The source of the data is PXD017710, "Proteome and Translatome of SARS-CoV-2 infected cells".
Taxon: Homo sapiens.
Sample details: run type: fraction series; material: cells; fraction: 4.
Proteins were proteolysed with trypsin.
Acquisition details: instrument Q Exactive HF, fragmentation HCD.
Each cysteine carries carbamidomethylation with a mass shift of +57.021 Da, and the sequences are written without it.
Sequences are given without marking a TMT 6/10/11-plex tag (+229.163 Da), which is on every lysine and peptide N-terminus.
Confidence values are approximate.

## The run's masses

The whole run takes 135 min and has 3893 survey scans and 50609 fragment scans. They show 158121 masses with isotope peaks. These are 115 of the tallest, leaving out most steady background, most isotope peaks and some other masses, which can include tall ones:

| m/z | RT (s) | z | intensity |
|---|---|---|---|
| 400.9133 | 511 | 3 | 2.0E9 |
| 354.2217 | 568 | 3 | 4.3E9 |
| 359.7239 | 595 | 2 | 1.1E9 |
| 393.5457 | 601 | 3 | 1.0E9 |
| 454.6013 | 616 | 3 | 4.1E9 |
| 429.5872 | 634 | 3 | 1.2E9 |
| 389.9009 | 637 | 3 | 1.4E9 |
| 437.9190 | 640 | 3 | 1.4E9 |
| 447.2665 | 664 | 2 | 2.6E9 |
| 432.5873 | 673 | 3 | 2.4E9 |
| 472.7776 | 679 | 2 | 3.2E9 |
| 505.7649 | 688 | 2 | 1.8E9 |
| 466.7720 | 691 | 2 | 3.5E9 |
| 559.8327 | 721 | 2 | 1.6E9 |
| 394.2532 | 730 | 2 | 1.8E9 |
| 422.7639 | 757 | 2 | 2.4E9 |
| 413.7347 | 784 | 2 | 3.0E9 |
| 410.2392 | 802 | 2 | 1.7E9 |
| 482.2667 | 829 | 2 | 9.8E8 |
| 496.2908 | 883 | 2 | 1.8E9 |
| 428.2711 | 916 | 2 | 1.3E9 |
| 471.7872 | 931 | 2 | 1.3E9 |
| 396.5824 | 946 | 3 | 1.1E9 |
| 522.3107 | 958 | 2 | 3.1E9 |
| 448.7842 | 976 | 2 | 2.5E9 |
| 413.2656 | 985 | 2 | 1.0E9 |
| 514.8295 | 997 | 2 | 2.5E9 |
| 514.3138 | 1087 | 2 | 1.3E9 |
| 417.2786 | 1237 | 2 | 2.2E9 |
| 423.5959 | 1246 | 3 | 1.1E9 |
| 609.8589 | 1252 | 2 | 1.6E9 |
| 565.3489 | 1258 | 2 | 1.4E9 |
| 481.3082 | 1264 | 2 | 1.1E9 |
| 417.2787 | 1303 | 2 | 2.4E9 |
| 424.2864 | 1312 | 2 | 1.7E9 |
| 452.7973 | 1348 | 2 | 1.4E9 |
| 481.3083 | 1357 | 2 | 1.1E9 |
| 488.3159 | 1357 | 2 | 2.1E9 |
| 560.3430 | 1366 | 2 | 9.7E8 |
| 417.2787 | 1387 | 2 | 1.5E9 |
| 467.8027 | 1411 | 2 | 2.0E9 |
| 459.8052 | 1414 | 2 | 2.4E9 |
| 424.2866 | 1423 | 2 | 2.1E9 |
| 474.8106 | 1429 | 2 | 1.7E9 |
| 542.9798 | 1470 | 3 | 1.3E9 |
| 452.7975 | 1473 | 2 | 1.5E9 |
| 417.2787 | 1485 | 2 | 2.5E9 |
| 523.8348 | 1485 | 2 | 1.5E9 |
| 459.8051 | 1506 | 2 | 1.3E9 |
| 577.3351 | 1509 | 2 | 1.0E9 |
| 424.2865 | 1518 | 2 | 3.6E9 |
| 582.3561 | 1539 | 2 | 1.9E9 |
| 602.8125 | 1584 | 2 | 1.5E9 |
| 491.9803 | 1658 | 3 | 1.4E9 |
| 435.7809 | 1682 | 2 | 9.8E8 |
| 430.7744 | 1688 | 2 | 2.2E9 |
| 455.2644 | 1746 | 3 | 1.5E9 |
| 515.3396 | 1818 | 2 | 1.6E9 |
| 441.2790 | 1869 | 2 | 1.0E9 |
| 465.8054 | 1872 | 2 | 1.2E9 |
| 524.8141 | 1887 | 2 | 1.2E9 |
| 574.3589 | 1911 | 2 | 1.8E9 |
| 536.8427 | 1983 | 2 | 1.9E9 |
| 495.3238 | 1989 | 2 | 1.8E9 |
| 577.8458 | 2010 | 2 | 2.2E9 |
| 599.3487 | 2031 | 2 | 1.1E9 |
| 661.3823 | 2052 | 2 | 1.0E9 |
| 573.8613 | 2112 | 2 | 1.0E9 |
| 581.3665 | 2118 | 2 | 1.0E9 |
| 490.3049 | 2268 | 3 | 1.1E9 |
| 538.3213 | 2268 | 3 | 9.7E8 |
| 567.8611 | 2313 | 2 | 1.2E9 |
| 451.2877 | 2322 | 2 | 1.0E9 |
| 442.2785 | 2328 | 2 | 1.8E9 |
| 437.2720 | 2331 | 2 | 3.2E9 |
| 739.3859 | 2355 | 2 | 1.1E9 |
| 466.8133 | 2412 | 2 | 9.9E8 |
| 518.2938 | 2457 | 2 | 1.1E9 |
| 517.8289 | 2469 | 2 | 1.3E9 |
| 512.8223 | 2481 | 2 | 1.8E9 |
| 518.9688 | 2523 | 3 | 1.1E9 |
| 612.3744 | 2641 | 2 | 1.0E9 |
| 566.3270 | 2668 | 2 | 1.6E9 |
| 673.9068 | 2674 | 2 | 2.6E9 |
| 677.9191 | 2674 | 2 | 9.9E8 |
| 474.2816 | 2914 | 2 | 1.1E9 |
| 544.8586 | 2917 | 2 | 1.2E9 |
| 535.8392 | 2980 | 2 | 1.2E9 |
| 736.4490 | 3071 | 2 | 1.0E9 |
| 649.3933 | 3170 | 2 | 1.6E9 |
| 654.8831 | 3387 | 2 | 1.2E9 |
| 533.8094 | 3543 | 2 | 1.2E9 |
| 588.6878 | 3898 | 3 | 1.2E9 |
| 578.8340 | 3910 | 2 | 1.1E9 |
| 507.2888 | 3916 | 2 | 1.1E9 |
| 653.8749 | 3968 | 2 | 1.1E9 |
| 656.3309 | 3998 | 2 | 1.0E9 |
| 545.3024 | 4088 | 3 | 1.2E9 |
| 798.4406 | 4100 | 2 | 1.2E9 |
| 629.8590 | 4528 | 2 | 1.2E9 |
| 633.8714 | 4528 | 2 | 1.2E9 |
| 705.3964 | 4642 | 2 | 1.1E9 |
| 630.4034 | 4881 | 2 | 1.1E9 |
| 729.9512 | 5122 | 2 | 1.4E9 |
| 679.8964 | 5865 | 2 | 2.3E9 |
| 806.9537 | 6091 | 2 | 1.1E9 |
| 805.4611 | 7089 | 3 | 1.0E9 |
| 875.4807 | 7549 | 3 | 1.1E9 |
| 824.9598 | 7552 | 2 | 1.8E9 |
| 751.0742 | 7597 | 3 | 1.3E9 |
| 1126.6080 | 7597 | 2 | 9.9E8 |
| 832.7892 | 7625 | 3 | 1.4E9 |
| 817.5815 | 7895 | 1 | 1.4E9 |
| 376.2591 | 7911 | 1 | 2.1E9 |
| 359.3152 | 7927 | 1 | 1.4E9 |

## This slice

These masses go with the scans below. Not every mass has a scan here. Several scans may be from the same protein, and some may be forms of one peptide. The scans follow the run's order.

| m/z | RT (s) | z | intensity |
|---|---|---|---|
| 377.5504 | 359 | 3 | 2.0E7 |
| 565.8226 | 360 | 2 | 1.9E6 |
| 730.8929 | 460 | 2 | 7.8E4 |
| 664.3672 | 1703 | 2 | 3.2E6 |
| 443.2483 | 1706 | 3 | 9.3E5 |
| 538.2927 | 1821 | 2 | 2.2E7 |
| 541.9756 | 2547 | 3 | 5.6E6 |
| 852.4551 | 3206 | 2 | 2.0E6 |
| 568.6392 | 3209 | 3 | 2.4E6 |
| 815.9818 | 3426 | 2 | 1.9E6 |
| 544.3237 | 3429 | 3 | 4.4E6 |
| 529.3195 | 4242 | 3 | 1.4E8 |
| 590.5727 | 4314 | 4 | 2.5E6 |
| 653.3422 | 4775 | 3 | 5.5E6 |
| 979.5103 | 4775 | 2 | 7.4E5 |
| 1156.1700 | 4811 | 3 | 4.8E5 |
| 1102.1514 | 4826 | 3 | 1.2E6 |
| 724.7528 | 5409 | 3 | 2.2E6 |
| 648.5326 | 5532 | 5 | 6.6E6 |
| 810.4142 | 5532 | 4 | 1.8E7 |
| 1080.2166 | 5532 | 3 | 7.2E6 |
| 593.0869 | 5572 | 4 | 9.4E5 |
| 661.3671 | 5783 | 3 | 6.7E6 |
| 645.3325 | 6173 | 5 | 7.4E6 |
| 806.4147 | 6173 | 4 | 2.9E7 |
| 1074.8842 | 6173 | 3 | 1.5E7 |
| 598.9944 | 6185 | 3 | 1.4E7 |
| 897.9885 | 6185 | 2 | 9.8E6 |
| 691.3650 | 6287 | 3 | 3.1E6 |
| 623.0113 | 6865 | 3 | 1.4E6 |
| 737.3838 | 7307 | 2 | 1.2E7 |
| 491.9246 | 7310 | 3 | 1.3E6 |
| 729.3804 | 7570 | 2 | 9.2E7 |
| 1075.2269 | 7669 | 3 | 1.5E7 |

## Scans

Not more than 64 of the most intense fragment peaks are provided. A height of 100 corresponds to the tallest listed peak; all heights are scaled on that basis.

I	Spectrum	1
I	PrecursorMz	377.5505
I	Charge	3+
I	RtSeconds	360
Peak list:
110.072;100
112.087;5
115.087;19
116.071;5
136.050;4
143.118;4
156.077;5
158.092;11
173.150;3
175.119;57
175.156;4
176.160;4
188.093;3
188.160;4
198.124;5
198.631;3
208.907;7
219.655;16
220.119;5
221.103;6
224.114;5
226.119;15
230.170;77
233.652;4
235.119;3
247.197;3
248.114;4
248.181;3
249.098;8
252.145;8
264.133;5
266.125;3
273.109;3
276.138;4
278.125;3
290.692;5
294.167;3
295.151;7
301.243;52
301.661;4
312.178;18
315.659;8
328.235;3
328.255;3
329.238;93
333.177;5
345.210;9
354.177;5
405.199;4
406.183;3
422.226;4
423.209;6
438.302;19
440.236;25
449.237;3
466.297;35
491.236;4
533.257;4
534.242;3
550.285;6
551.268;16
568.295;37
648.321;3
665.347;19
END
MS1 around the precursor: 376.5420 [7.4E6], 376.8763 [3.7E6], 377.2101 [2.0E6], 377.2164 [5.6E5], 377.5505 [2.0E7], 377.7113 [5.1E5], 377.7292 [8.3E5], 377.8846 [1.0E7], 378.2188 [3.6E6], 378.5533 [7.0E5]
Labelled peaks: y1 = 175.119; y2 = 312.178; y3 = 440.236; y4 = 568.295; y5 = 665.347; y5++ = 333.177; b1 = 329.238; b2 = 466.297; b2++ = 233.652; y1-NH3 = 158.092; y2-H2O = 294.167; y2-NH3 = 295.151; y3-H2O = 422.226; y3-NH3 = 423.209; y4-H2O = 550.285; y4-NH3 = 551.268; y4-NH3++ = 276.138; y5-NH3 = 648.321; a1 = 301.243; a2 = 438.302; PQ-CO internal = 198.124; PQ internal = 226.119; HP internal = 235.119; QH internal = 266.125; PQQ internal = 354.177; HPQQ internal = 491.236; imm. H = 110.072; imm. R-NH3 = 112.087; intact tag = 230.170
Suggested sequence: VHPQQHR
Certainty: very strong

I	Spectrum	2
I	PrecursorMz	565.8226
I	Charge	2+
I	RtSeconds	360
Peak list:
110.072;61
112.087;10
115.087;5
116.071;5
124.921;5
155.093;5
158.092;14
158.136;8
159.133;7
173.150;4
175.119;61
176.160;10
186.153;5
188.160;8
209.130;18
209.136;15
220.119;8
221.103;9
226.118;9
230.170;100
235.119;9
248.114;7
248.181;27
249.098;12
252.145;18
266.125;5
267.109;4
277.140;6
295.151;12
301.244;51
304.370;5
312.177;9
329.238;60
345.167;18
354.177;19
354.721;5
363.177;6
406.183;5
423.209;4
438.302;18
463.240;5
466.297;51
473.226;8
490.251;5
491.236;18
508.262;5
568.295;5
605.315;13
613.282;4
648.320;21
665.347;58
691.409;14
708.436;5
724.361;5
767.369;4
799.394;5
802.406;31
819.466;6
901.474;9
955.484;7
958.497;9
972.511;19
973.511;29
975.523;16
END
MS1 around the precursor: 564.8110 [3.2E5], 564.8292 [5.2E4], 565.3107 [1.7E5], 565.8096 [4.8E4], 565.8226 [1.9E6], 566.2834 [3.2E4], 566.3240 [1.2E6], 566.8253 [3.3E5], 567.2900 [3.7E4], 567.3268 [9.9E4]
The same neutral mass as scan 1, at another charge and at about the same time. Recurring here: scan 1's b1, b2, y1, y2, y4 and y5.
Labelled peaks: y1 = 175.119; y2 = 312.177; y4 = 568.295; y5 = 665.347; y6 = 802.406; b1 = 329.238; b2 = 466.297; b4 = 691.409; b5 = 819.466; y1-NH3 = 158.092; y2-NH3 = 295.151; y3-NH3 = 423.209; y5-NH3 = 648.320; a1 = 301.244; a2 = 438.302; PQ internal = 226.118; HP internal = 235.119; QH internal = 266.125; PQQ internal = 354.177; HPQ internal = 363.177; HPQQ internal = 491.236; imm. H = 110.072; imm. R-NH3 = 112.087; intact tag = 230.170
Suggested sequence: VHPQQHR
Certainty: very strong

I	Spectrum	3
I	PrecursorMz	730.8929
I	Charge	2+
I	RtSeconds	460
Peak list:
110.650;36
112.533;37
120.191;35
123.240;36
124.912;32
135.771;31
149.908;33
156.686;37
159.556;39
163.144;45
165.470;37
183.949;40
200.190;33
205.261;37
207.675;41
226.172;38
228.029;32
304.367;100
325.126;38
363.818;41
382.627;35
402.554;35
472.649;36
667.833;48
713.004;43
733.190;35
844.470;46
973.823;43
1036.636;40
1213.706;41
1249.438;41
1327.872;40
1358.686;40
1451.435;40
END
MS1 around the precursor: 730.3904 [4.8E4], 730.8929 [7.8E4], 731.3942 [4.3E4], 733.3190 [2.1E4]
Labelled peaks: none made
Suggested sequence: not identified

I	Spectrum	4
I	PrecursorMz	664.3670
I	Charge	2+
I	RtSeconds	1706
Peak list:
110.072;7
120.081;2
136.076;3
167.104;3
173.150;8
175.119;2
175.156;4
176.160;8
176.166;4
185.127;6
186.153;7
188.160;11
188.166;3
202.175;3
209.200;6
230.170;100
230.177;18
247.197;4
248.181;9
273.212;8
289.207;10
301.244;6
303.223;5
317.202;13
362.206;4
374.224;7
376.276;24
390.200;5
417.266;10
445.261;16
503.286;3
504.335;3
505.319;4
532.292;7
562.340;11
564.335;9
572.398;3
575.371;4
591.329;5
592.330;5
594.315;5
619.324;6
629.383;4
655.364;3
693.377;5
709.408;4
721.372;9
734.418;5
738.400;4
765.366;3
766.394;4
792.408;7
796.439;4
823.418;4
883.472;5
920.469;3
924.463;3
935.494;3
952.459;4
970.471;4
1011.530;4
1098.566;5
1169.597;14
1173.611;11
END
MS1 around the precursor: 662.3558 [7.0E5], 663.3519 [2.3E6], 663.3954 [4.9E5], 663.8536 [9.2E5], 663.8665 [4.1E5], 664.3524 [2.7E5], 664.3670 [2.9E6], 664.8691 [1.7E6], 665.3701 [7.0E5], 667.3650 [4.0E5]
Labelled peaks: y1 = 376.276; y2 = 505.319; y3 = 562.340; y4 = 709.408; y5 = 796.439; y6 = 883.472; y8 = 1011.530; b1 = 317.202; b2 = 374.224; b3 = 445.261; b4 = 532.292; b5 = 619.324; b6 = 766.394; b7 = 823.418; b8 = 952.459; a1 = 289.207; a3 = 417.266; a5 = 591.329; a6 = 738.400; a8 = 924.463; precursor-H2O++ = 655.364; imm. F = 120.081; intact tag = 230.170
Suggested sequence: SGASSFGEK
Certainty: very strong

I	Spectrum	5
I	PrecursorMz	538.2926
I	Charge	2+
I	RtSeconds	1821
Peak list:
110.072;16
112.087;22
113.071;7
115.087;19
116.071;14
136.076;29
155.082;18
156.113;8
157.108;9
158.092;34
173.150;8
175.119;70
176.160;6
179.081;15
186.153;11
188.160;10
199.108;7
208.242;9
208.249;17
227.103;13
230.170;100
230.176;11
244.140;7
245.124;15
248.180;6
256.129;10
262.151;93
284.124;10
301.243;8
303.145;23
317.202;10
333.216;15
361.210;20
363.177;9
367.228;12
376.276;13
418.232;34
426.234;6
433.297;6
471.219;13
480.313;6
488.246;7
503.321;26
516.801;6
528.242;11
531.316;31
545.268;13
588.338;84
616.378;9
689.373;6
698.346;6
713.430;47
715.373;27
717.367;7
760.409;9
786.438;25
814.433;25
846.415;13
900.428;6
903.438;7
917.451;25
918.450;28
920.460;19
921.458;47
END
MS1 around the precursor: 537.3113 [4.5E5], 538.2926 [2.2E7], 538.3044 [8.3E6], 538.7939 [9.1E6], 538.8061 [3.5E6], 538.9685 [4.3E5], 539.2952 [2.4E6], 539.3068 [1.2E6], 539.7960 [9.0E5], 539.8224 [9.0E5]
Labelled peaks: y1 = 175.119; y2 = 262.151; y4 = 488.246; y5 = 545.268; y7 = 715.373; b1 = 361.210; b2 = 418.232; b3 = 531.316; b4 = 588.338; b6 = 814.433; y1-H2O = 157.108; y1-NH3 = 158.092; y2-H2O = 244.140; y2-NH3 = 245.124; y4-NH3 = 471.219; y5-NH3 = 528.242; y7-NH3 = 698.346; a1 = 333.216; a3 = 503.321; a6 = 786.438; GP internal = 155.082; PE-CO internal = 199.108; PE internal = 227.103; GPE internal = 284.124; imm. R-NH3 = 112.087; intact tag = 230.170
Suggested sequence: MGLGPESR
Certainty: very strong

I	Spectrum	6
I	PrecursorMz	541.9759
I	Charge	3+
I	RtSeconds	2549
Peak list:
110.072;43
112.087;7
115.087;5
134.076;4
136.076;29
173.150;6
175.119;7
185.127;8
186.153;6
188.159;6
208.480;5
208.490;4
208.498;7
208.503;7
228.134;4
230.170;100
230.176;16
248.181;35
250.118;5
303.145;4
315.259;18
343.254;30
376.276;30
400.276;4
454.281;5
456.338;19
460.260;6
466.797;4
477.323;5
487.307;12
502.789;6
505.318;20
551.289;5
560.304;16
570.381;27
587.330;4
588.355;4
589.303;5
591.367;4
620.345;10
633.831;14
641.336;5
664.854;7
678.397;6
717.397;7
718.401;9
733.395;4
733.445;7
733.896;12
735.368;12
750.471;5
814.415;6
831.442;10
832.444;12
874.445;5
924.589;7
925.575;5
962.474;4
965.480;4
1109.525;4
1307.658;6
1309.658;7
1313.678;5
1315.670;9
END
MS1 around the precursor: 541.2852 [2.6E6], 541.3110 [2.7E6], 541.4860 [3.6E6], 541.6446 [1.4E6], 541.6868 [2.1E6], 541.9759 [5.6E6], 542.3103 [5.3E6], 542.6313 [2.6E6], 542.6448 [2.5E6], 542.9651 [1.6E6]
Labelled peaks: y1 = 376.276; y2 = 505.318; y3 = 620.345; y4 = 735.368; y8++ = 641.336; b1 = 343.254; b2 = 456.338; b3 = 570.381; b4 = 733.445; b6++ = 502.789; b7++ = 560.304; y2-H2O = 487.307; y5-NH3 = 874.445; a1 = 315.259; imm. R-NH3 = 112.087; imm. Y = 136.076; intact tag = 230.170
Suggested sequence: IINYRDDEK
Certainty: very strong

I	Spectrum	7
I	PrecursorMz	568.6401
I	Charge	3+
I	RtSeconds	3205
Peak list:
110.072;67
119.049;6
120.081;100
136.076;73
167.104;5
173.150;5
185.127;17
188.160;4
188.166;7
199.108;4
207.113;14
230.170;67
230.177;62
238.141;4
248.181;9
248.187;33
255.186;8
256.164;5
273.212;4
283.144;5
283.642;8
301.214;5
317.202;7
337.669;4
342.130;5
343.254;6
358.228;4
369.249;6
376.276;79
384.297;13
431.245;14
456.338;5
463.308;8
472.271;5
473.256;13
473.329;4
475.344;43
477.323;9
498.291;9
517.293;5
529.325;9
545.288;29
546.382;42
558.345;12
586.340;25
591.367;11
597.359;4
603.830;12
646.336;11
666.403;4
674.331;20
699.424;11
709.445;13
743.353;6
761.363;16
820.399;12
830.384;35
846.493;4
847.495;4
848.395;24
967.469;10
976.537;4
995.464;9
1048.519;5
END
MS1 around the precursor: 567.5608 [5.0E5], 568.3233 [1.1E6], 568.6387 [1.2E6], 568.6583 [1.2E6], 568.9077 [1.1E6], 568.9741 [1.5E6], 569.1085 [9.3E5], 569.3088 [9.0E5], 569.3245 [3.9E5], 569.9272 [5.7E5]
Labelled peaks: y1 = 376.276; y2 = 475.344; y3 = 546.382; y4 = 709.445; y6++ = 472.271; b1 = 317.202; b2 = 431.245; b3 = 545.288; b4 = 674.331; b5 = 761.363; b6 = 848.395; b7 = 995.464; b5-H2O = 743.353; b6-H2O = 830.384; a3 = 517.293; a4 = 646.336; a6 = 820.399; a7 = 967.469; imm. F = 120.081; imm. Y = 136.076; intact tag = 230.170
Suggested sequence: SNNESSFYAVK
Certainty: very strong

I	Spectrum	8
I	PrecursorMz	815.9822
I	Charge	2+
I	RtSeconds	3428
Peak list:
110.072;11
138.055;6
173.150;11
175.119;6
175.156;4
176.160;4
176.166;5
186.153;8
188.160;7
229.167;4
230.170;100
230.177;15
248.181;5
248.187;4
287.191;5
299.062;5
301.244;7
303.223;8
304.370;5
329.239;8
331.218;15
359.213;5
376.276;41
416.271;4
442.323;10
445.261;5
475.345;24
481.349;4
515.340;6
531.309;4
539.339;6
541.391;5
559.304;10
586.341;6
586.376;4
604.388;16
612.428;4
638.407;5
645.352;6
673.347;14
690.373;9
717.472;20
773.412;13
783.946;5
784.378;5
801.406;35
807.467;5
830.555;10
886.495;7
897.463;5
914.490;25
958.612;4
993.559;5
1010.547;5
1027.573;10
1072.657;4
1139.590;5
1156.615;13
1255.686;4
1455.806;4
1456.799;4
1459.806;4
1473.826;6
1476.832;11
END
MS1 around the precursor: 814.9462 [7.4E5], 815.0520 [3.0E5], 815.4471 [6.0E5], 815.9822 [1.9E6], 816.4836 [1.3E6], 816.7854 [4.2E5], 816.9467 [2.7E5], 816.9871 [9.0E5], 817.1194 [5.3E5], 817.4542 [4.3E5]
Labelled peaks: y1 = 376.276; y2 = 475.345; y3 = 604.388; y4 = 717.472; y5 = 830.555; y6 = 958.612; y7 = 1072.657; b1 = 331.218; b2 = 445.261; b3 = 559.304; b4 = 673.347; b5 = 801.406; b6 = 914.490; b7 = 1027.573; b8 = 1156.615; b9 = 1255.686; y3-H2O = 586.376; b5-NH3 = 784.378; b6-NH3 = 897.463; b7-NH3 = 1010.547; b8-NH3 = 1139.590; a1 = 303.223; a3 = 531.309; a4 = 645.352; a5 = 773.412; a6 = 886.495; precursor-NH3++ = 807.467; intact tag = 230.170
Suggested sequence: TNNNQILEVK
Certainty: very strong

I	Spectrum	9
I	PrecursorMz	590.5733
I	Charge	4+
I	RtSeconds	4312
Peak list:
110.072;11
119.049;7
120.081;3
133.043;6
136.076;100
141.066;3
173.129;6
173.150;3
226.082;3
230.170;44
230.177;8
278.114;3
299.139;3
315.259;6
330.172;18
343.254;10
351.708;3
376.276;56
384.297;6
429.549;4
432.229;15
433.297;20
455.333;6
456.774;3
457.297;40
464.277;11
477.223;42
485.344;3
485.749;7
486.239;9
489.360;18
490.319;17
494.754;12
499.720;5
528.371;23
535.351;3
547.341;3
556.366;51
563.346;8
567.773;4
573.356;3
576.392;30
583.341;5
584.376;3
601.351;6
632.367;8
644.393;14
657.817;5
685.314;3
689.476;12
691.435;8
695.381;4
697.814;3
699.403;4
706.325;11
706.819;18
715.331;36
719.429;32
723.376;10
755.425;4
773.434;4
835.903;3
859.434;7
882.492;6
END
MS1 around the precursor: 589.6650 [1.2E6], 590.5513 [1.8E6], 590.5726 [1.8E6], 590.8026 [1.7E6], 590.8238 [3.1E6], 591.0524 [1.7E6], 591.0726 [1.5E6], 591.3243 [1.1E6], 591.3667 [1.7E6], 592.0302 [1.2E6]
Labelled peaks: y1 = 376.276; y2 = 489.360; y3 = 576.392; y4 = 689.476; b2 = 432.229; b6++ = 494.754; b6+++ = 330.172; b8++ = 657.817; b9++ = 715.331; b9+++ = 477.223; b11++ = 835.903; y6-NH3++ = 457.297; b6-H2O++ = 485.749; b6-NH3++ = 486.239; b7-NH3++ = 567.773; b9-H2O++ = 706.325; b9-NH3++ = 706.819; imm. Y = 136.076; intact tag = 230.170
Suggested sequence: SDRREDYYDIQLSIK
Certainty: very strong

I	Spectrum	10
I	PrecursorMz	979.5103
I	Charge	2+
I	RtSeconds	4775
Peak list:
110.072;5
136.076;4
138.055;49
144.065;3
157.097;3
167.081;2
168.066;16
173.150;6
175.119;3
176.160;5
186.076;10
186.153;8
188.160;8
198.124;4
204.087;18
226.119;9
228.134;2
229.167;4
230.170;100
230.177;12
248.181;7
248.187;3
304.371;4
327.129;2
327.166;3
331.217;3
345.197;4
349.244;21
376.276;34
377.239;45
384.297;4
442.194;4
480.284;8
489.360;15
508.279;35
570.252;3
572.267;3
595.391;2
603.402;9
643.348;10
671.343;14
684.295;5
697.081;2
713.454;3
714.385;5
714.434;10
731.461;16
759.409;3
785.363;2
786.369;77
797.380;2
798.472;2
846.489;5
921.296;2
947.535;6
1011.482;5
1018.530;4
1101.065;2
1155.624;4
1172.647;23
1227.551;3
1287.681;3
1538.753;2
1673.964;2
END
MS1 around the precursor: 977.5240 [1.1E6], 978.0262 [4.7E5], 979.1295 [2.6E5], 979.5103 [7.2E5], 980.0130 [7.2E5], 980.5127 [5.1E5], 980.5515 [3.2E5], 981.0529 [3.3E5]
Labelled peaks: y1 = 376.276; y2 = 489.360; y3 = 603.402; y4 = 731.461; y5 = 846.489; y6 = 947.535; y8 = 1172.647; y9 = 1287.681; b1 = 377.239; b2 = 508.279; b3 = 671.343; b4 = 786.369; b6 = 1011.482; b8 = 1227.551; y4-H2O = 713.454; y4-NH3 = 714.434; y8-NH3 = 1155.624; a1 = 349.244; a2 = 480.284; a3 = 643.348; PQ-CO internal = 198.124; PQ internal = 226.119; NI internal = 228.134; PQT internal = 327.166; DPQT internal = 442.194; PQTDQ internal = 570.252; PQTDQN internal = 684.295; imm. Y = 136.076; intact tag = 230.170
Suggested sequence: FMYDPQTDQNIK
Certainty: very strong

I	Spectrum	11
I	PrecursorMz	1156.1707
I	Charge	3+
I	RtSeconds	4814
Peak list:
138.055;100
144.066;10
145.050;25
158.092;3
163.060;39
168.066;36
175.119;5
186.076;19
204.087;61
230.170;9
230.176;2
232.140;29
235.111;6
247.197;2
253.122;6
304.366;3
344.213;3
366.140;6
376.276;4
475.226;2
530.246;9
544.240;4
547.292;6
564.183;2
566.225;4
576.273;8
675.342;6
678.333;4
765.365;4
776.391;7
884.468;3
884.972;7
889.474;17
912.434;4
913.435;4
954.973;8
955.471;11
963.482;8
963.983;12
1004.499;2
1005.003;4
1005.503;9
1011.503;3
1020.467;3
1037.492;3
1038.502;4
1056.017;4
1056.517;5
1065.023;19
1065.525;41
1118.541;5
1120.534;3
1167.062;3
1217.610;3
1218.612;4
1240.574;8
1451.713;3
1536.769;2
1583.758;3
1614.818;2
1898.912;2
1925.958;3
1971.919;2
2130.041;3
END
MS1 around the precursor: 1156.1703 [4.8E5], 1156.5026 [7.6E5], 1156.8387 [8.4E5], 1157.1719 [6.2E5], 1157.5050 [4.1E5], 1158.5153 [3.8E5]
Labelled peaks: y1 = 175.119; y2 = 232.140; y4 = 475.226; y5 = 576.273; y6 = 675.342; y7 = 776.391; y8 = 889.474; y9 = 1004.499; y10 = 1118.541; y11 = 1217.610; b1 = 344.213; b7 = 1037.492; y1-NH3 = 158.092; b7-NH3 = 1020.467; oxonium HexNAc fragment = 138.055; oxonium HexNAc fragment = 144.066; oxonium HexNAc-2H2O = 168.066; oxonium HexNAc-H2O = 186.076; oxonium HexNAc = 204.087; oxonium HexHexNAc = 366.140; Y0++ = 963.482; Y1++ = 1065.023; Y0 = 1925.958; intact tag = 230.170; Y0++ M+1 = 963.983; b7 M+1 = 1038.502; Y1++ M+1 = 1065.525; y11 M+1 = 1218.612
Suggested sequence: N(HexNAc2Hex7)MSFVNDLTVTQDGR
Certainty: strong

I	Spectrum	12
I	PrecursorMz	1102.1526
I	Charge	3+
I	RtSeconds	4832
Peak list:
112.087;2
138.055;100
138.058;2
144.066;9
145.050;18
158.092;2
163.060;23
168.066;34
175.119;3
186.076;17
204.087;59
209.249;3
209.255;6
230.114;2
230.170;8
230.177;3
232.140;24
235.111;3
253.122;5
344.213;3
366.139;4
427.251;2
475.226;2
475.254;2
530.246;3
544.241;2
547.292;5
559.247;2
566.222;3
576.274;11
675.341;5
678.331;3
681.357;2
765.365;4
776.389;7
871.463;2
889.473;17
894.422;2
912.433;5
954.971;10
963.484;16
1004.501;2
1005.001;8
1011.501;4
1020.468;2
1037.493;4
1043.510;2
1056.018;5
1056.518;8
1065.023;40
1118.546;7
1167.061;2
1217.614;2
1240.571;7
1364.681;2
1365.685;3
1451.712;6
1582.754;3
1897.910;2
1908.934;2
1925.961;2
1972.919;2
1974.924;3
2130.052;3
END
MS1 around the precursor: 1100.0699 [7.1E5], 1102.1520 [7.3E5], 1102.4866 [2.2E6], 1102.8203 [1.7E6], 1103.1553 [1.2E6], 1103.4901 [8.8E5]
Labelled peaks: y1 = 175.119; y2 = 232.140; y4 = 475.226; y5 = 576.274; y6 = 675.341; y7 = 776.389; y8 = 889.473; y9 = 1004.501; y10 = 1118.546; y11 = 1217.614; y12 = 1364.681; y14 = 1582.754; b1 = 344.213; b2 = 475.254; b7 = 1037.493; y1-NH3 = 158.092; y5-NH3 = 559.247; y8-H2O = 871.463; b7-NH3 = 1020.468; oxonium HexNAc fragment = 138.055; oxonium HexNAc fragment = 144.066; oxonium HexNAc-2H2O = 168.066; oxonium HexNAc-H2O = 186.076; oxonium HexNAc = 204.087; oxonium HexHexNAc = 366.139; Y0++ = 963.484; Y1++ = 1065.023; Y0 = 1925.961; TQ internal = 230.114; imm. R-NH3 = 112.087; intact tag = 230.170; y12 M+1 = 1365.685
Suggested sequence: N(HexNAc2Hex6)MSFVNDLTVTQDGR
Certainty: strong

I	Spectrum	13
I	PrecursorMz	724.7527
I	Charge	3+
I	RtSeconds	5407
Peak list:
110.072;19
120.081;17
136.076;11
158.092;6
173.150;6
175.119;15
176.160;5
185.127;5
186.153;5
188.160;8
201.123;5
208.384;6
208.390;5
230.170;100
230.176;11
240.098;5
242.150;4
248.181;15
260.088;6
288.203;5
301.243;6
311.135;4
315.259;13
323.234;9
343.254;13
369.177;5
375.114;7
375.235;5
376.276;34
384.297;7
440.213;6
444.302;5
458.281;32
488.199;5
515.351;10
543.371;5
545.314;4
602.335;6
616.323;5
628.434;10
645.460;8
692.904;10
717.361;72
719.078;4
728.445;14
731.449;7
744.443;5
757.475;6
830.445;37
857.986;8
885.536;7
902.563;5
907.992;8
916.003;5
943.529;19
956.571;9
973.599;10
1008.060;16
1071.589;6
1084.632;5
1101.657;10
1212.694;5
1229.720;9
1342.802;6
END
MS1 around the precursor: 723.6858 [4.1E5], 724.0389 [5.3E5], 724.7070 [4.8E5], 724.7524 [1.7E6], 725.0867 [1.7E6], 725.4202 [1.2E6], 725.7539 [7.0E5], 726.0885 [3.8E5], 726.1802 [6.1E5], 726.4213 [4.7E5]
Labelled peaks: y1 = 376.276; y3 = 645.460; y3++ = 323.234; y5 = 902.563; y6 = 973.599; y7 = 1101.657; y8 = 1229.720; y9 = 1342.802; y10++ = 728.445; y13++ = 857.986; b1 = 343.254; b2 = 458.281; b3 = 545.314; b4 = 602.335; b5 = 717.361; b6 = 830.445; b7 = 943.529; b8 = 1071.589; y2-NH3 = 515.351; y3-NH3 = 628.434; y4-NH3 = 757.475; y5-NH3 = 885.536; y6-NH3 = 956.571; y7-NH3 = 1084.632; y8-NH3 = 1212.694; a1 = 315.259; precursor-NH3+++ = 719.078; LQ internal = 242.150; DSG internal = 260.088; DSGD internal = 375.114; intact tag = 230.170
Suggested sequence: LDSGDLLQQAQEIRK
Certainty: very strong

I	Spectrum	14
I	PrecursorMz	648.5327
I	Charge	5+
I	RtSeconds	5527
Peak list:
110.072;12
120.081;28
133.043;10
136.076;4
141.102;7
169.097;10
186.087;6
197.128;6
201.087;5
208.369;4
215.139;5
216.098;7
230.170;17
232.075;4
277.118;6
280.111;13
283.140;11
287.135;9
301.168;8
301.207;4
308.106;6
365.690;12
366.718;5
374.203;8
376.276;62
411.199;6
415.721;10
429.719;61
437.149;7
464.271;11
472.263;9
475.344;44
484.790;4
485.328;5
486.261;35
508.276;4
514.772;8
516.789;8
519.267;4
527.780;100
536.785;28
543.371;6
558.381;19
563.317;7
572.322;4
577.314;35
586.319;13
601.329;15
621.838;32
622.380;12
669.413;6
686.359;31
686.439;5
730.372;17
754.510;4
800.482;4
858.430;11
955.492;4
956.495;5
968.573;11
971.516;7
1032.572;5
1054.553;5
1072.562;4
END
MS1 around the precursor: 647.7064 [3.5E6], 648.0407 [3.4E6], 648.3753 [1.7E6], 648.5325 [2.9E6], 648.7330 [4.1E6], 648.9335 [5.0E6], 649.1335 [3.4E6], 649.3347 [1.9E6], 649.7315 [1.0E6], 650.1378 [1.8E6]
Labelled peaks: y1 = 376.276; y2 = 475.344; y3 = 622.380; y7 = 1032.572; y7++ = 516.789; b1 = 301.207; b2 = 464.271; b3 = 601.329; b3++ = 301.168; b4 = 730.372; b4++ = 365.690; b5 = 858.430; b5++ = 429.719; b6 = 971.516; b6++ = 486.261; b7 = 1072.562; b7++ = 536.785; b8++ = 586.319; b9++ = 621.838; b10++ = 686.359; y3-CH4SO = 558.381; y4-CH4SO = 686.439; y5-CH4SO = 800.482; y7-CH4SO = 968.573; y7-CH4SO++ = 484.790; y7-NH3++ = 508.276; b7-H2O = 1054.553; b7-H2O++ = 527.780; b8-H2O++ = 577.314; PA-CO internal = 141.102; PA internal = 169.097; NA internal = 186.087; LT-H2O internal = 197.128; AE internal = 201.087; LT internal = 215.139; TN internal = 216.098; AC internal = 232.075; FE internal = 277.118; CF-CO internal = 280.111; PAN internal = 283.140; TNA internal = 287.135; CF internal = 308.106; PANQ internal = 411.199; CFE internal = 437.149; imm. H = 110.072; imm. F = 120.081; imm. C(cam) = 133.043; imm. Y = 136.076; intact tag = 230.170
Suggested sequence: AYHEQLTVAEITNACFEPANQM(ox)VK
Certainty: very strong

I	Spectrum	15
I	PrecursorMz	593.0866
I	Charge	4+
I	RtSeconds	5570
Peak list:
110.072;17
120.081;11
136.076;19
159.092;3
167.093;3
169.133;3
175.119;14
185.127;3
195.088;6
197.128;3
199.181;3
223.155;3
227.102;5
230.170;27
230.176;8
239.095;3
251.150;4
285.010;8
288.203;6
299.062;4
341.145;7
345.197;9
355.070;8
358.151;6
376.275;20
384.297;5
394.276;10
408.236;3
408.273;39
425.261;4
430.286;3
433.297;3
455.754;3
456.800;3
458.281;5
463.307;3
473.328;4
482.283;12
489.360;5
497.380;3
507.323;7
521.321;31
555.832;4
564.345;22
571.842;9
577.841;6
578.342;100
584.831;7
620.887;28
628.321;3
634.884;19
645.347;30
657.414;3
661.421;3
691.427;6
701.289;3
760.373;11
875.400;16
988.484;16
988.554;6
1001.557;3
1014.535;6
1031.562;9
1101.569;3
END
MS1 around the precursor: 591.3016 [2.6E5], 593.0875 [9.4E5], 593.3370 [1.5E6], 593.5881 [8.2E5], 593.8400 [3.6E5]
Labelled peaks: y1 = 175.119; y2 = 288.203; y3 = 425.261; y4 = 482.283; y5 = 645.347; y6 = 760.373; y7 = 875.400; y8 = 988.484; y9 = 1101.569; b1 = 345.197; b2 = 458.281; b3++ = 408.273; b4++ = 456.800; b5++ = 521.321; b6++ = 578.342; b7++ = 634.884; b8++ = 691.427; y3-NH3 = 408.236; y5-NH3 = 628.321; a2 = 430.286; GH-CO internal = 167.093; GH internal = 195.088; HI-CO internal = 223.155; PE internal = 227.102; HI internal = 251.150; PEN internal = 341.145; YGH internal = 358.151; imm. H = 110.072; imm. Y = 136.076; intact tag = 230.170
Suggested sequence: DLKPENILLDDYGHIR
Certainty: very strong

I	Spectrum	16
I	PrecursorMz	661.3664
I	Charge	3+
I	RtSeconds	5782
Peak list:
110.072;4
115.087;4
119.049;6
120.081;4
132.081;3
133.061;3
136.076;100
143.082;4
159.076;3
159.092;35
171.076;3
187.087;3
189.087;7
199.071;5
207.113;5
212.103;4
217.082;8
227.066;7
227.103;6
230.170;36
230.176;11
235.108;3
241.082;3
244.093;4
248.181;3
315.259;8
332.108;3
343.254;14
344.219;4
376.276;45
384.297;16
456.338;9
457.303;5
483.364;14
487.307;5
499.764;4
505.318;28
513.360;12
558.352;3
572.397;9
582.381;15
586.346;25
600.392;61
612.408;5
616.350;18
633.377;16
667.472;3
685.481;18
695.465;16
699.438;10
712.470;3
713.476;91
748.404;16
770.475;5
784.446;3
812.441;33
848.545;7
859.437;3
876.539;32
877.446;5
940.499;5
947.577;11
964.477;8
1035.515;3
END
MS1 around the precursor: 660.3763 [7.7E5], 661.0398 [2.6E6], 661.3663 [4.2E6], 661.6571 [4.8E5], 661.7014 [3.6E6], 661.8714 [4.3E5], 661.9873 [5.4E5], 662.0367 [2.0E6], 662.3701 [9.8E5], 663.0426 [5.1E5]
Labelled peaks: y1 = 376.276; y2 = 505.318; y3 = 633.377; y4 = 748.404; y5 = 877.446; y6 = 964.477; y7 = 1035.515; b1 = 343.254; b2 = 456.338; b3 = 513.360; b4 = 600.392; b5 = 713.476; b6 = 876.539; b7 = 947.577; y2-H2O = 487.307; y3-NH3 = 616.350; y5-H2O = 859.437; b4-H2O = 582.381; b5-H2O = 695.465; a1 = 315.259; a4 = 572.397; a5 = 685.481; a6 = 848.545; AA-CO internal = 115.087; AA internal = 143.082; AS internal = 159.076; SE-CO internal = 189.087; SE-H2O internal = 199.071; YA-CO internal = 207.113; SE internal = 217.082; YA internal = 235.108; DQ internal = 244.093; SED internal = 332.108; imm. Y = 136.076; intact tag = 230.170
Suggested sequence: ILGSLYAASEDQEK
Certainty: very strong

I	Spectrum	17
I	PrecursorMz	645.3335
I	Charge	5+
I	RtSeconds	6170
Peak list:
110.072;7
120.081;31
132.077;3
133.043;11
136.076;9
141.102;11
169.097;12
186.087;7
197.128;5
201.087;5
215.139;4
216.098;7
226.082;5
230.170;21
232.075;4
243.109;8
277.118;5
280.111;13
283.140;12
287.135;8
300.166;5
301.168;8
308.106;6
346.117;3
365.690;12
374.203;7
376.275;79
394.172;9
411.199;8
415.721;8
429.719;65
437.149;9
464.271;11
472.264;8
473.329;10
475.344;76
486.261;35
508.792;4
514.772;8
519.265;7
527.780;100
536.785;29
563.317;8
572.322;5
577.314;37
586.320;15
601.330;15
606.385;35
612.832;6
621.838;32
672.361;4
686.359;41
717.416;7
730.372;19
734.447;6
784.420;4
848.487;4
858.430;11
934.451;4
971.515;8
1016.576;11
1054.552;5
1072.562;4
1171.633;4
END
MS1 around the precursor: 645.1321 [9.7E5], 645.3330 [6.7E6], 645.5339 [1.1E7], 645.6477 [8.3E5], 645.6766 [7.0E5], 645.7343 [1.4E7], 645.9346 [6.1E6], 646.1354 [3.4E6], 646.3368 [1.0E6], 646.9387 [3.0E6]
Compared with scan 14, this peptide measures about 16.00 Da lighter. Recurring here: that scan's b6++, b7, b7++, b8++, b9++, b10++, y1 and y2. Moved by the same mass, divided by the ion's charge: that scan's y3 to 606.385, y7 to 1016.576, y7++ to 508.792.
Labelled peaks: y1 = 376.275; y2 = 475.344; y3 = 606.385; y4 = 734.447; y5 = 848.487; y7 = 1016.576; y7++ = 508.792; b2 = 464.271; b3 = 601.330; b3++ = 301.168; b4 = 730.372; b4++ = 365.690; b5 = 858.430; b5++ = 429.719; b6 = 971.515; b6++ = 486.261; b7 = 1072.562; b7++ = 536.785; b8 = 1171.633; b8++ = 586.320; b9++ = 621.838; b10++ = 686.359; y4-NH3 = 717.416; b7-H2O = 1054.552; b7-H2O++ = 527.780; b8-H2O++ = 577.314; b9-H2O++ = 612.832; b12-H2O++ = 784.420; PA-CO internal = 141.102; PA internal = 169.097; NA internal = 186.087; LT-H2O internal = 197.128; AE internal = 201.087; LT internal = 215.139; TN internal = 216.098; AC internal = 232.075; NQ internal = 243.109; FE internal = 277.118; CF-CO internal = 280.111; PAN internal = 283.140; TNA internal = 287.135; CF internal = 308.106; NAC internal = 346.117; PANQ internal = 411.199; CFE internal = 437.149; imm. H = 110.072; imm. F = 120.081; imm. C(cam) = 133.043; imm. Y = 136.076; intact tag = 230.170
Suggested sequence: AYHEQLTVAEITNACFEPANQMVK
Certainty: very strong

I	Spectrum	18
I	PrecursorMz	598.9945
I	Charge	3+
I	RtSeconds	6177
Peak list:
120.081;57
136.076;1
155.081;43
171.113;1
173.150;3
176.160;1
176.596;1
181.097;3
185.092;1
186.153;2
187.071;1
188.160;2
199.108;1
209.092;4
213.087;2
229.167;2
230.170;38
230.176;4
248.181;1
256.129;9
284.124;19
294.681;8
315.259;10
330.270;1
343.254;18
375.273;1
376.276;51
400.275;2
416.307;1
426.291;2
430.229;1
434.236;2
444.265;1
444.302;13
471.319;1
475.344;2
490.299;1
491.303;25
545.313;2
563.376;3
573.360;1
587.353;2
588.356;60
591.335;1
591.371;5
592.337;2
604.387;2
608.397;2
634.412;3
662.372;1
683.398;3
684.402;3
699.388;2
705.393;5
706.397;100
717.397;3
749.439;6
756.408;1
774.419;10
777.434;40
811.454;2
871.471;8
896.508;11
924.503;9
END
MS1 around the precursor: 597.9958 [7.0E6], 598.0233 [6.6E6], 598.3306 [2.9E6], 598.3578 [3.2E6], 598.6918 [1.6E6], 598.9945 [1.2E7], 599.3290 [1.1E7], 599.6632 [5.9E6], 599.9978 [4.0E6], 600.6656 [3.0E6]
Labelled peaks: y1 = 376.276; y2 = 491.303; y3 = 588.356; y3++ = 294.681; y4 = 717.397; y5 = 774.419; y6 = 871.471; b1 = 343.254; b2 = 444.302; b3 = 591.371; b4 = 706.397; b5 = 777.434; b6 = 924.503; y4-H2O = 699.388; y5-H2O = 756.408; b2-H2O = 426.291; b3-H2O = 573.360; a1 = 315.259; a2 = 416.307; a3 = 563.376; a5 = 749.439; a6 = 896.508; PG internal = 155.081; PD-CO internal = 185.092; DA internal = 187.071; PD internal = 213.087; PGE internal = 284.124; imm. F = 120.081; intact tag = 230.170
Suggested sequence: ITFDAFPGEPDK
Certainty: very strong

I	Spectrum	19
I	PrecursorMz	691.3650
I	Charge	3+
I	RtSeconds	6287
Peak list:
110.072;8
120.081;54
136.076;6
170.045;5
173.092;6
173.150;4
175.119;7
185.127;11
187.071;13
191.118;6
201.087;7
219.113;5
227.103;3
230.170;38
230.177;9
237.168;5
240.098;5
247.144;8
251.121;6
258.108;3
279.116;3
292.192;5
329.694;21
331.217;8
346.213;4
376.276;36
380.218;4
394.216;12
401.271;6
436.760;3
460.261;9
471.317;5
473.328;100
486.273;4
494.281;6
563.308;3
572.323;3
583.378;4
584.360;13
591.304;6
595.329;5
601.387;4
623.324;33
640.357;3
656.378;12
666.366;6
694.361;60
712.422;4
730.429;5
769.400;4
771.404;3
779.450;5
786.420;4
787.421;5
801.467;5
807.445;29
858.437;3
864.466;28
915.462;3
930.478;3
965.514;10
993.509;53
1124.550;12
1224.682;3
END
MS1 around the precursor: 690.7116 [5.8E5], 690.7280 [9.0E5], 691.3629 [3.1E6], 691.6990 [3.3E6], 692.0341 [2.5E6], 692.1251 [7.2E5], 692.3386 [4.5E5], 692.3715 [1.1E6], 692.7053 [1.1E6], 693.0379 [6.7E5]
Labelled peaks: y1 = 376.276; y2 = 473.328; y2++ = 237.168; y3 = 601.387; y4 = 730.429; y5 = 801.467; b1 = 331.217; b2 = 494.281; b3 = 623.324; b4 = 694.361; b5 = 807.445; b6 = 864.466; b7 = 993.509; b8 = 1124.550; y3-H2O = 583.378; y3-NH3 = 584.360; y4-H2O = 712.422; a3 = 595.329; a4 = 666.366; a5 = 779.450; a7 = 965.514; EA-CO internal = 173.092; AI internal = 185.127; GE internal = 187.071; FA-CO internal = 191.118; EA internal = 201.087; FA internal = 219.113; EQ-H2O internal = 240.098; MF-CO internal = 251.121; EQ internal = 258.108; MF internal = 279.116; imm. F = 120.081; imm. Y = 136.076; intact tag = 230.170
Suggested sequence: TYEAIGEMFAEQPK
Certainty: very strong

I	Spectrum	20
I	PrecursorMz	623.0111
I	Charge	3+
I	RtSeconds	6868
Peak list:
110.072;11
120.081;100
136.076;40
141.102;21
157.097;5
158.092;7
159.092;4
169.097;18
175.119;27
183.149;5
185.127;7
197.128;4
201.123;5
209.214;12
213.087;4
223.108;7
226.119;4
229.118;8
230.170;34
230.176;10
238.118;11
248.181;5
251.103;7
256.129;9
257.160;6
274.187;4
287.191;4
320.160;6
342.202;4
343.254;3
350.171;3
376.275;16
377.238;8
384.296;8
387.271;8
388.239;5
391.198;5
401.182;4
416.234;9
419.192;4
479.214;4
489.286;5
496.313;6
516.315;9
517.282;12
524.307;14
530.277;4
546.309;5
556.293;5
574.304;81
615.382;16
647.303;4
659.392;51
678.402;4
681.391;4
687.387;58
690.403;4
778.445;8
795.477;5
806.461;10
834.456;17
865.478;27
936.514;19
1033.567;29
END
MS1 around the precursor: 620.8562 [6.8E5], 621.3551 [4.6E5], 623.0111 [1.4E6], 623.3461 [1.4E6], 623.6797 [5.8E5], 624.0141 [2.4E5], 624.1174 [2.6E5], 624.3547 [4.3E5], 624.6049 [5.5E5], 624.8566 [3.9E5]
Labelled peaks: y1 = 175.119; y2 = 274.187; y3 = 387.271; y4 = 516.315; y5 = 615.382; y6 = 778.445; y7 = 865.478; y8 = 936.514; y9 = 1033.567; b1 = 287.191; b2 = 416.234; b3 = 517.282; b4 = 574.304; b5 = 687.387; b6 = 834.456; y1-NH3 = 158.092; y2-NH3 = 257.160; b4-H2O = 556.293; a2 = 388.239; a3 = 489.286; a4 = 546.309; a5 = 659.392; a6 = 806.461; PA-CO internal = 141.102; PA internal = 169.097; VE-CO internal = 201.123; SY-CO internal = 223.108; VE internal = 229.118; PAS-H2O internal = 238.118; SY internal = 251.103; PAS internal = 256.129; VEI internal = 342.202; SYV internal = 350.171; PASY internal = 419.192; SYVE internal = 479.214; PASYVE internal = 647.303; imm. F = 120.081; imm. Y = 136.076; intact tag = 230.170
Suggested sequence: GETGLFPASYVEIVR
Certainty: very strong

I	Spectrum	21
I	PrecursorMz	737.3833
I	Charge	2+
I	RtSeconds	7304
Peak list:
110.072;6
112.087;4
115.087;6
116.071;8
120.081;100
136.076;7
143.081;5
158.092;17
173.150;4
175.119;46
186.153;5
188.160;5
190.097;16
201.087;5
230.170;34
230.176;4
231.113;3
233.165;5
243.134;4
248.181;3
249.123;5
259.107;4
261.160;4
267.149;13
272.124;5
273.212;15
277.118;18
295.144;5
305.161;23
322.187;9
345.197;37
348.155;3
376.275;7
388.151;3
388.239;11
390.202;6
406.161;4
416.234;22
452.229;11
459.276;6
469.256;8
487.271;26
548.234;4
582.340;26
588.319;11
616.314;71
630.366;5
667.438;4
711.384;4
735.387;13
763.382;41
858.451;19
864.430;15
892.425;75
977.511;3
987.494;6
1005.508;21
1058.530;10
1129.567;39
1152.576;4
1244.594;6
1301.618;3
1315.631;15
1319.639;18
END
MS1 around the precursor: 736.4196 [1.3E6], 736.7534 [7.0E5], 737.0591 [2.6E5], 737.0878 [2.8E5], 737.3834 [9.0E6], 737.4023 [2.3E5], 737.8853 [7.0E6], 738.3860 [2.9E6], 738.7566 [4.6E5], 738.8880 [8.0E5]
Labelled peaks: y1 = 175.119; y2 = 322.187; y3 = 469.256; y4 = 582.340; y5 = 711.384; y6 = 858.451; y7 = 987.494; y8 = 1058.530; y9 = 1129.567; b1 = 345.197; b2 = 416.234; b3 = 487.271; b4 = 616.314; b5 = 763.382; b6 = 892.425; b7 = 1005.508; b8 = 1152.576; y1-NH3 = 158.092; y2-NH3 = 305.161; y3-NH3 = 452.229; a2 = 388.239; a3 = 459.276; a4 = 588.319; a5 = 735.387; a6 = 864.430; a7 = 977.511; AA-CO internal = 115.087; AA internal = 143.081; AE internal = 201.087; LF-CO internal = 233.165; EL internal = 243.134; EF-CO internal = 249.123; EF-H2O internal = 259.107; LF internal = 261.160; FF-CO internal = 267.149; AAE internal = 272.124; EF internal = 277.118; FF internal = 295.144; AEF internal = 348.155; EFE-H2O internal = 388.151; FEL internal = 390.202; EFE internal = 406.161; imm. R-NH3 = 112.087; imm. F = 120.081; intact tag = 230.170
Suggested sequence: DAAEFELFFR
Certainty: very strong

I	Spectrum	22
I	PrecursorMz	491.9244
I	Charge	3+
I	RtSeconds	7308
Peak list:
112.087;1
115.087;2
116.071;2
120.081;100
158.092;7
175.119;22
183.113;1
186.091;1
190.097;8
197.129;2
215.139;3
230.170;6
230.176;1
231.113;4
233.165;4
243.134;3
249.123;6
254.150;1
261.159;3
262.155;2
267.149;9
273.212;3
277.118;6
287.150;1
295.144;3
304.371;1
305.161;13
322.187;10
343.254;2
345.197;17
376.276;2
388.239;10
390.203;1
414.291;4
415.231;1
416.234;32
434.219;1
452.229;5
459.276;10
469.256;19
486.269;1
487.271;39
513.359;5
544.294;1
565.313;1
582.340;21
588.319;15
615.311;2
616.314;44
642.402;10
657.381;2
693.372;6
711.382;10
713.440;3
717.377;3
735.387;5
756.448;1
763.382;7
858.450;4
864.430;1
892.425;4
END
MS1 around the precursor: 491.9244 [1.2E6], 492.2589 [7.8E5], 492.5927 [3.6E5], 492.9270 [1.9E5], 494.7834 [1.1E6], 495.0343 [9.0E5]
The same neutral mass as scan 21, at another charge and at about the same time. The peaks in common include scan 21's b5, b6, y1, y2, y3, y4, y5 and y6.
Labelled peaks: y1 = 175.119; y2 = 322.187; y3 = 469.256; y4 = 582.340; y5 = 711.382; y6 = 858.450; b1 = 345.197; b2 = 416.234; b3 = 487.271; b4 = 616.314; b5 = 763.382; b6 = 892.425; y1-NH3 = 158.092; y2-NH3 = 305.161; y3-NH3 = 452.229; y4-NH3 = 565.313; y5-H2O = 693.372; a2 = 388.239; a3 = 459.276; a4 = 588.319; a5 = 735.387; a6 = 864.430; EL-CO internal = 215.139; LF-CO internal = 233.165; EL internal = 243.134; EF-CO internal = 249.123; LF internal = 261.159; FF-CO internal = 267.149; EF internal = 277.118; FF internal = 295.144; FEL internal = 390.203; imm. R-NH3 = 112.087; imm. F = 120.081; intact tag = 230.170
Suggested sequence: DAAEFELFFR
Certainty: very strong

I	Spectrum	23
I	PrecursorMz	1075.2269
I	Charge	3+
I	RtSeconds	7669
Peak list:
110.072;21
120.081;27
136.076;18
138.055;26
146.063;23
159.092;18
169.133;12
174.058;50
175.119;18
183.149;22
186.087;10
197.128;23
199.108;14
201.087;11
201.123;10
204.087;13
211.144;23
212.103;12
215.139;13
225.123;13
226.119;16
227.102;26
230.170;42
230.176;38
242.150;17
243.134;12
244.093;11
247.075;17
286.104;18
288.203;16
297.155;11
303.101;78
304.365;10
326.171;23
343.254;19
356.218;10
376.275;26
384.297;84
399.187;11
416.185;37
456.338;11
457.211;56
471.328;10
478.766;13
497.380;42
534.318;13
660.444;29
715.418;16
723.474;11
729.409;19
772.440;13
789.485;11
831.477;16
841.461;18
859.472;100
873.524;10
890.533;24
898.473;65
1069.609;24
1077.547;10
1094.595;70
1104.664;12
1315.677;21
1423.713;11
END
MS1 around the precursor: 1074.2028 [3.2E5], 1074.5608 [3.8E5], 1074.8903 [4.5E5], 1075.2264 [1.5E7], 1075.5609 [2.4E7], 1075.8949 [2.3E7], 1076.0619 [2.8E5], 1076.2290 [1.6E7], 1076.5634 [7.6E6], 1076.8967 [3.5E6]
Labelled peaks: y1 = 175.119; y2 = 288.203; y8 = 898.473; y10 = 1094.595; y13 = 1423.713; b1 = 343.254; b2 = 456.338; b5 = 715.418; b6 = 772.440; b7 = 859.472; b9 = 1069.609; b11 = 1315.677; b7-H2O = 841.461; a7 = 831.477; PQA internal = 297.155; EPV internal = 326.171; PLMD internal = 457.211; intact tag = 230.170
Suggested sequence: LLGSDGSPLMDMLQLAEEPVPQAGQELR
Certainty: strong

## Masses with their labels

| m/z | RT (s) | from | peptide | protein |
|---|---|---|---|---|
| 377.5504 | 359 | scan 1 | VHPQQHR | NEDD4 |
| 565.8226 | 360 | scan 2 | VHPQQHR | NEDD4 |
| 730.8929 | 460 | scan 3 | unlabelled | - |
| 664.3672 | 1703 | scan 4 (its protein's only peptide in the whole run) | SGASSFGEK | MED16 (rests on one peptide) |
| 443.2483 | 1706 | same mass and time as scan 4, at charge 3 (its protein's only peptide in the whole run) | SGASSFGEK | MED16 (rests on one peptide) |
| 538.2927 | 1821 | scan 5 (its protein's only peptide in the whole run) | MGLGPESR | MRPL17 (rests on one peptide) |
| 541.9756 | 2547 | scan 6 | IINYRDDEK | USP7 |
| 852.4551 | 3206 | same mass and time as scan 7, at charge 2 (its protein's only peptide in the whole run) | SNNESSFYAVK | PRPF39 (rests on one peptide) |
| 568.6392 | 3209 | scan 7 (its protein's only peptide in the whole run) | SNNESSFYAVK | PRPF39 (rests on one peptide) |
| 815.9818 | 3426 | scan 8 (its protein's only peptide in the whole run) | TNNNQILEVK | MLLT3 (rests on one peptide) |
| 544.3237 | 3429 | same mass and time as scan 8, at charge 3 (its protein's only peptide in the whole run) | TNNNQILEVK | MLLT3 (rests on one peptide) |
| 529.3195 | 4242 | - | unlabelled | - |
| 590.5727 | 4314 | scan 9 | SDRREDYYDIQLSIK | USP7 |
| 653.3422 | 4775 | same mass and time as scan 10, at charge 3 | FMYDPQTDQNIK | USP7 |
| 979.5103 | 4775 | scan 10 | FMYDPQTDQNIK | USP7 |
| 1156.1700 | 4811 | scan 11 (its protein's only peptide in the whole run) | N(HexNAc2Hex7)MSFVNDLTVTQDGR | APMAP (rests on one peptide) |
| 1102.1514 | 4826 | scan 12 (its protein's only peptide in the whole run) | N(HexNAc2Hex6)MSFVNDLTVTQDGR | APMAP (rests on one peptide) |
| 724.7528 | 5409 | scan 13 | LDSGDLLQQAQEIRK | NAPRT |
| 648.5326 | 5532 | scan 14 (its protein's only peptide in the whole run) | AYHEQLTVAEITNACFEPANQM(ox)VK | TUBA1C (rests on one peptide) |
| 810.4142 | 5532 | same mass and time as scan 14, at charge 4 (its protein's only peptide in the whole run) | AYHEQLTVAEITNACFEPANQM(ox)VK | TUBA1C (rests on one peptide) |
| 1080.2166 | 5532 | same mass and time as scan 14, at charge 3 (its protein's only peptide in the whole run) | AYHEQLTVAEITNACFEPANQM(ox)VK | TUBA1C (rests on one peptide) |
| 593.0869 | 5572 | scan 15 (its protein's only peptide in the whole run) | DLKPENILLDDYGHIR | GRK5 (rests on one peptide) |
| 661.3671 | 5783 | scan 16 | ILGSLYAASEDQEK | CTR9 |
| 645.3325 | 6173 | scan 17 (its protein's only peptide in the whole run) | AYHEQLTVAEITNACFEPANQMVK | TUBA1C (rests on one peptide) |
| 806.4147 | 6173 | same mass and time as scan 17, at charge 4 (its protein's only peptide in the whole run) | AYHEQLTVAEITNACFEPANQMVK | TUBA1C (rests on one peptide) |
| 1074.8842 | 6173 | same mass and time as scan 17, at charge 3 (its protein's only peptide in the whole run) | AYHEQLTVAEITNACFEPANQMVK | TUBA1C (rests on one peptide) |
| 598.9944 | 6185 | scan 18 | ITFDAFPGEPDK | AIMP1 |
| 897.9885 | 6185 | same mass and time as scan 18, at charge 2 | ITFDAFPGEPDK | AIMP1 |
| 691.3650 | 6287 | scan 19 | TYEAIGEMFAEQPK | SNX33 |
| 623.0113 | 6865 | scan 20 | GETGLFPASYVEIVR | SNX33 |
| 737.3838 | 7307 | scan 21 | DAAEFELFFR | NAPRT |
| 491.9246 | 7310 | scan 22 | DAAEFELFFR | NAPRT |
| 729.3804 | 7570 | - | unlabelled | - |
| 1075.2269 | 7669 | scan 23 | LLGSDGSPLMDMLQLAEEPVPQAGQELR | NAPRT |

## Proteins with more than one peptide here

- Scans 6, 9 and 10: 3 peptides of Ubiquitin carboxyl-terminal hydrolase 7 (USP7, Q93009). These scans cover residues 140-148, 341-355 and 409-420 of its 1102 residues.
- Scans 13, 21, 22 and 23: 3 peptides of Nicotinate phosphoribosyltransferase (NAPRT, Q6XQN6). These scans cover residues 37-46, 319-333 and 426-453 of its 538 residues.
- Scans 19 and 20: 2 peptides of Sorting nexin-33 (SNX33, Q8WV41). These scans cover residues 46-60 and 449-462 of its 574 residues.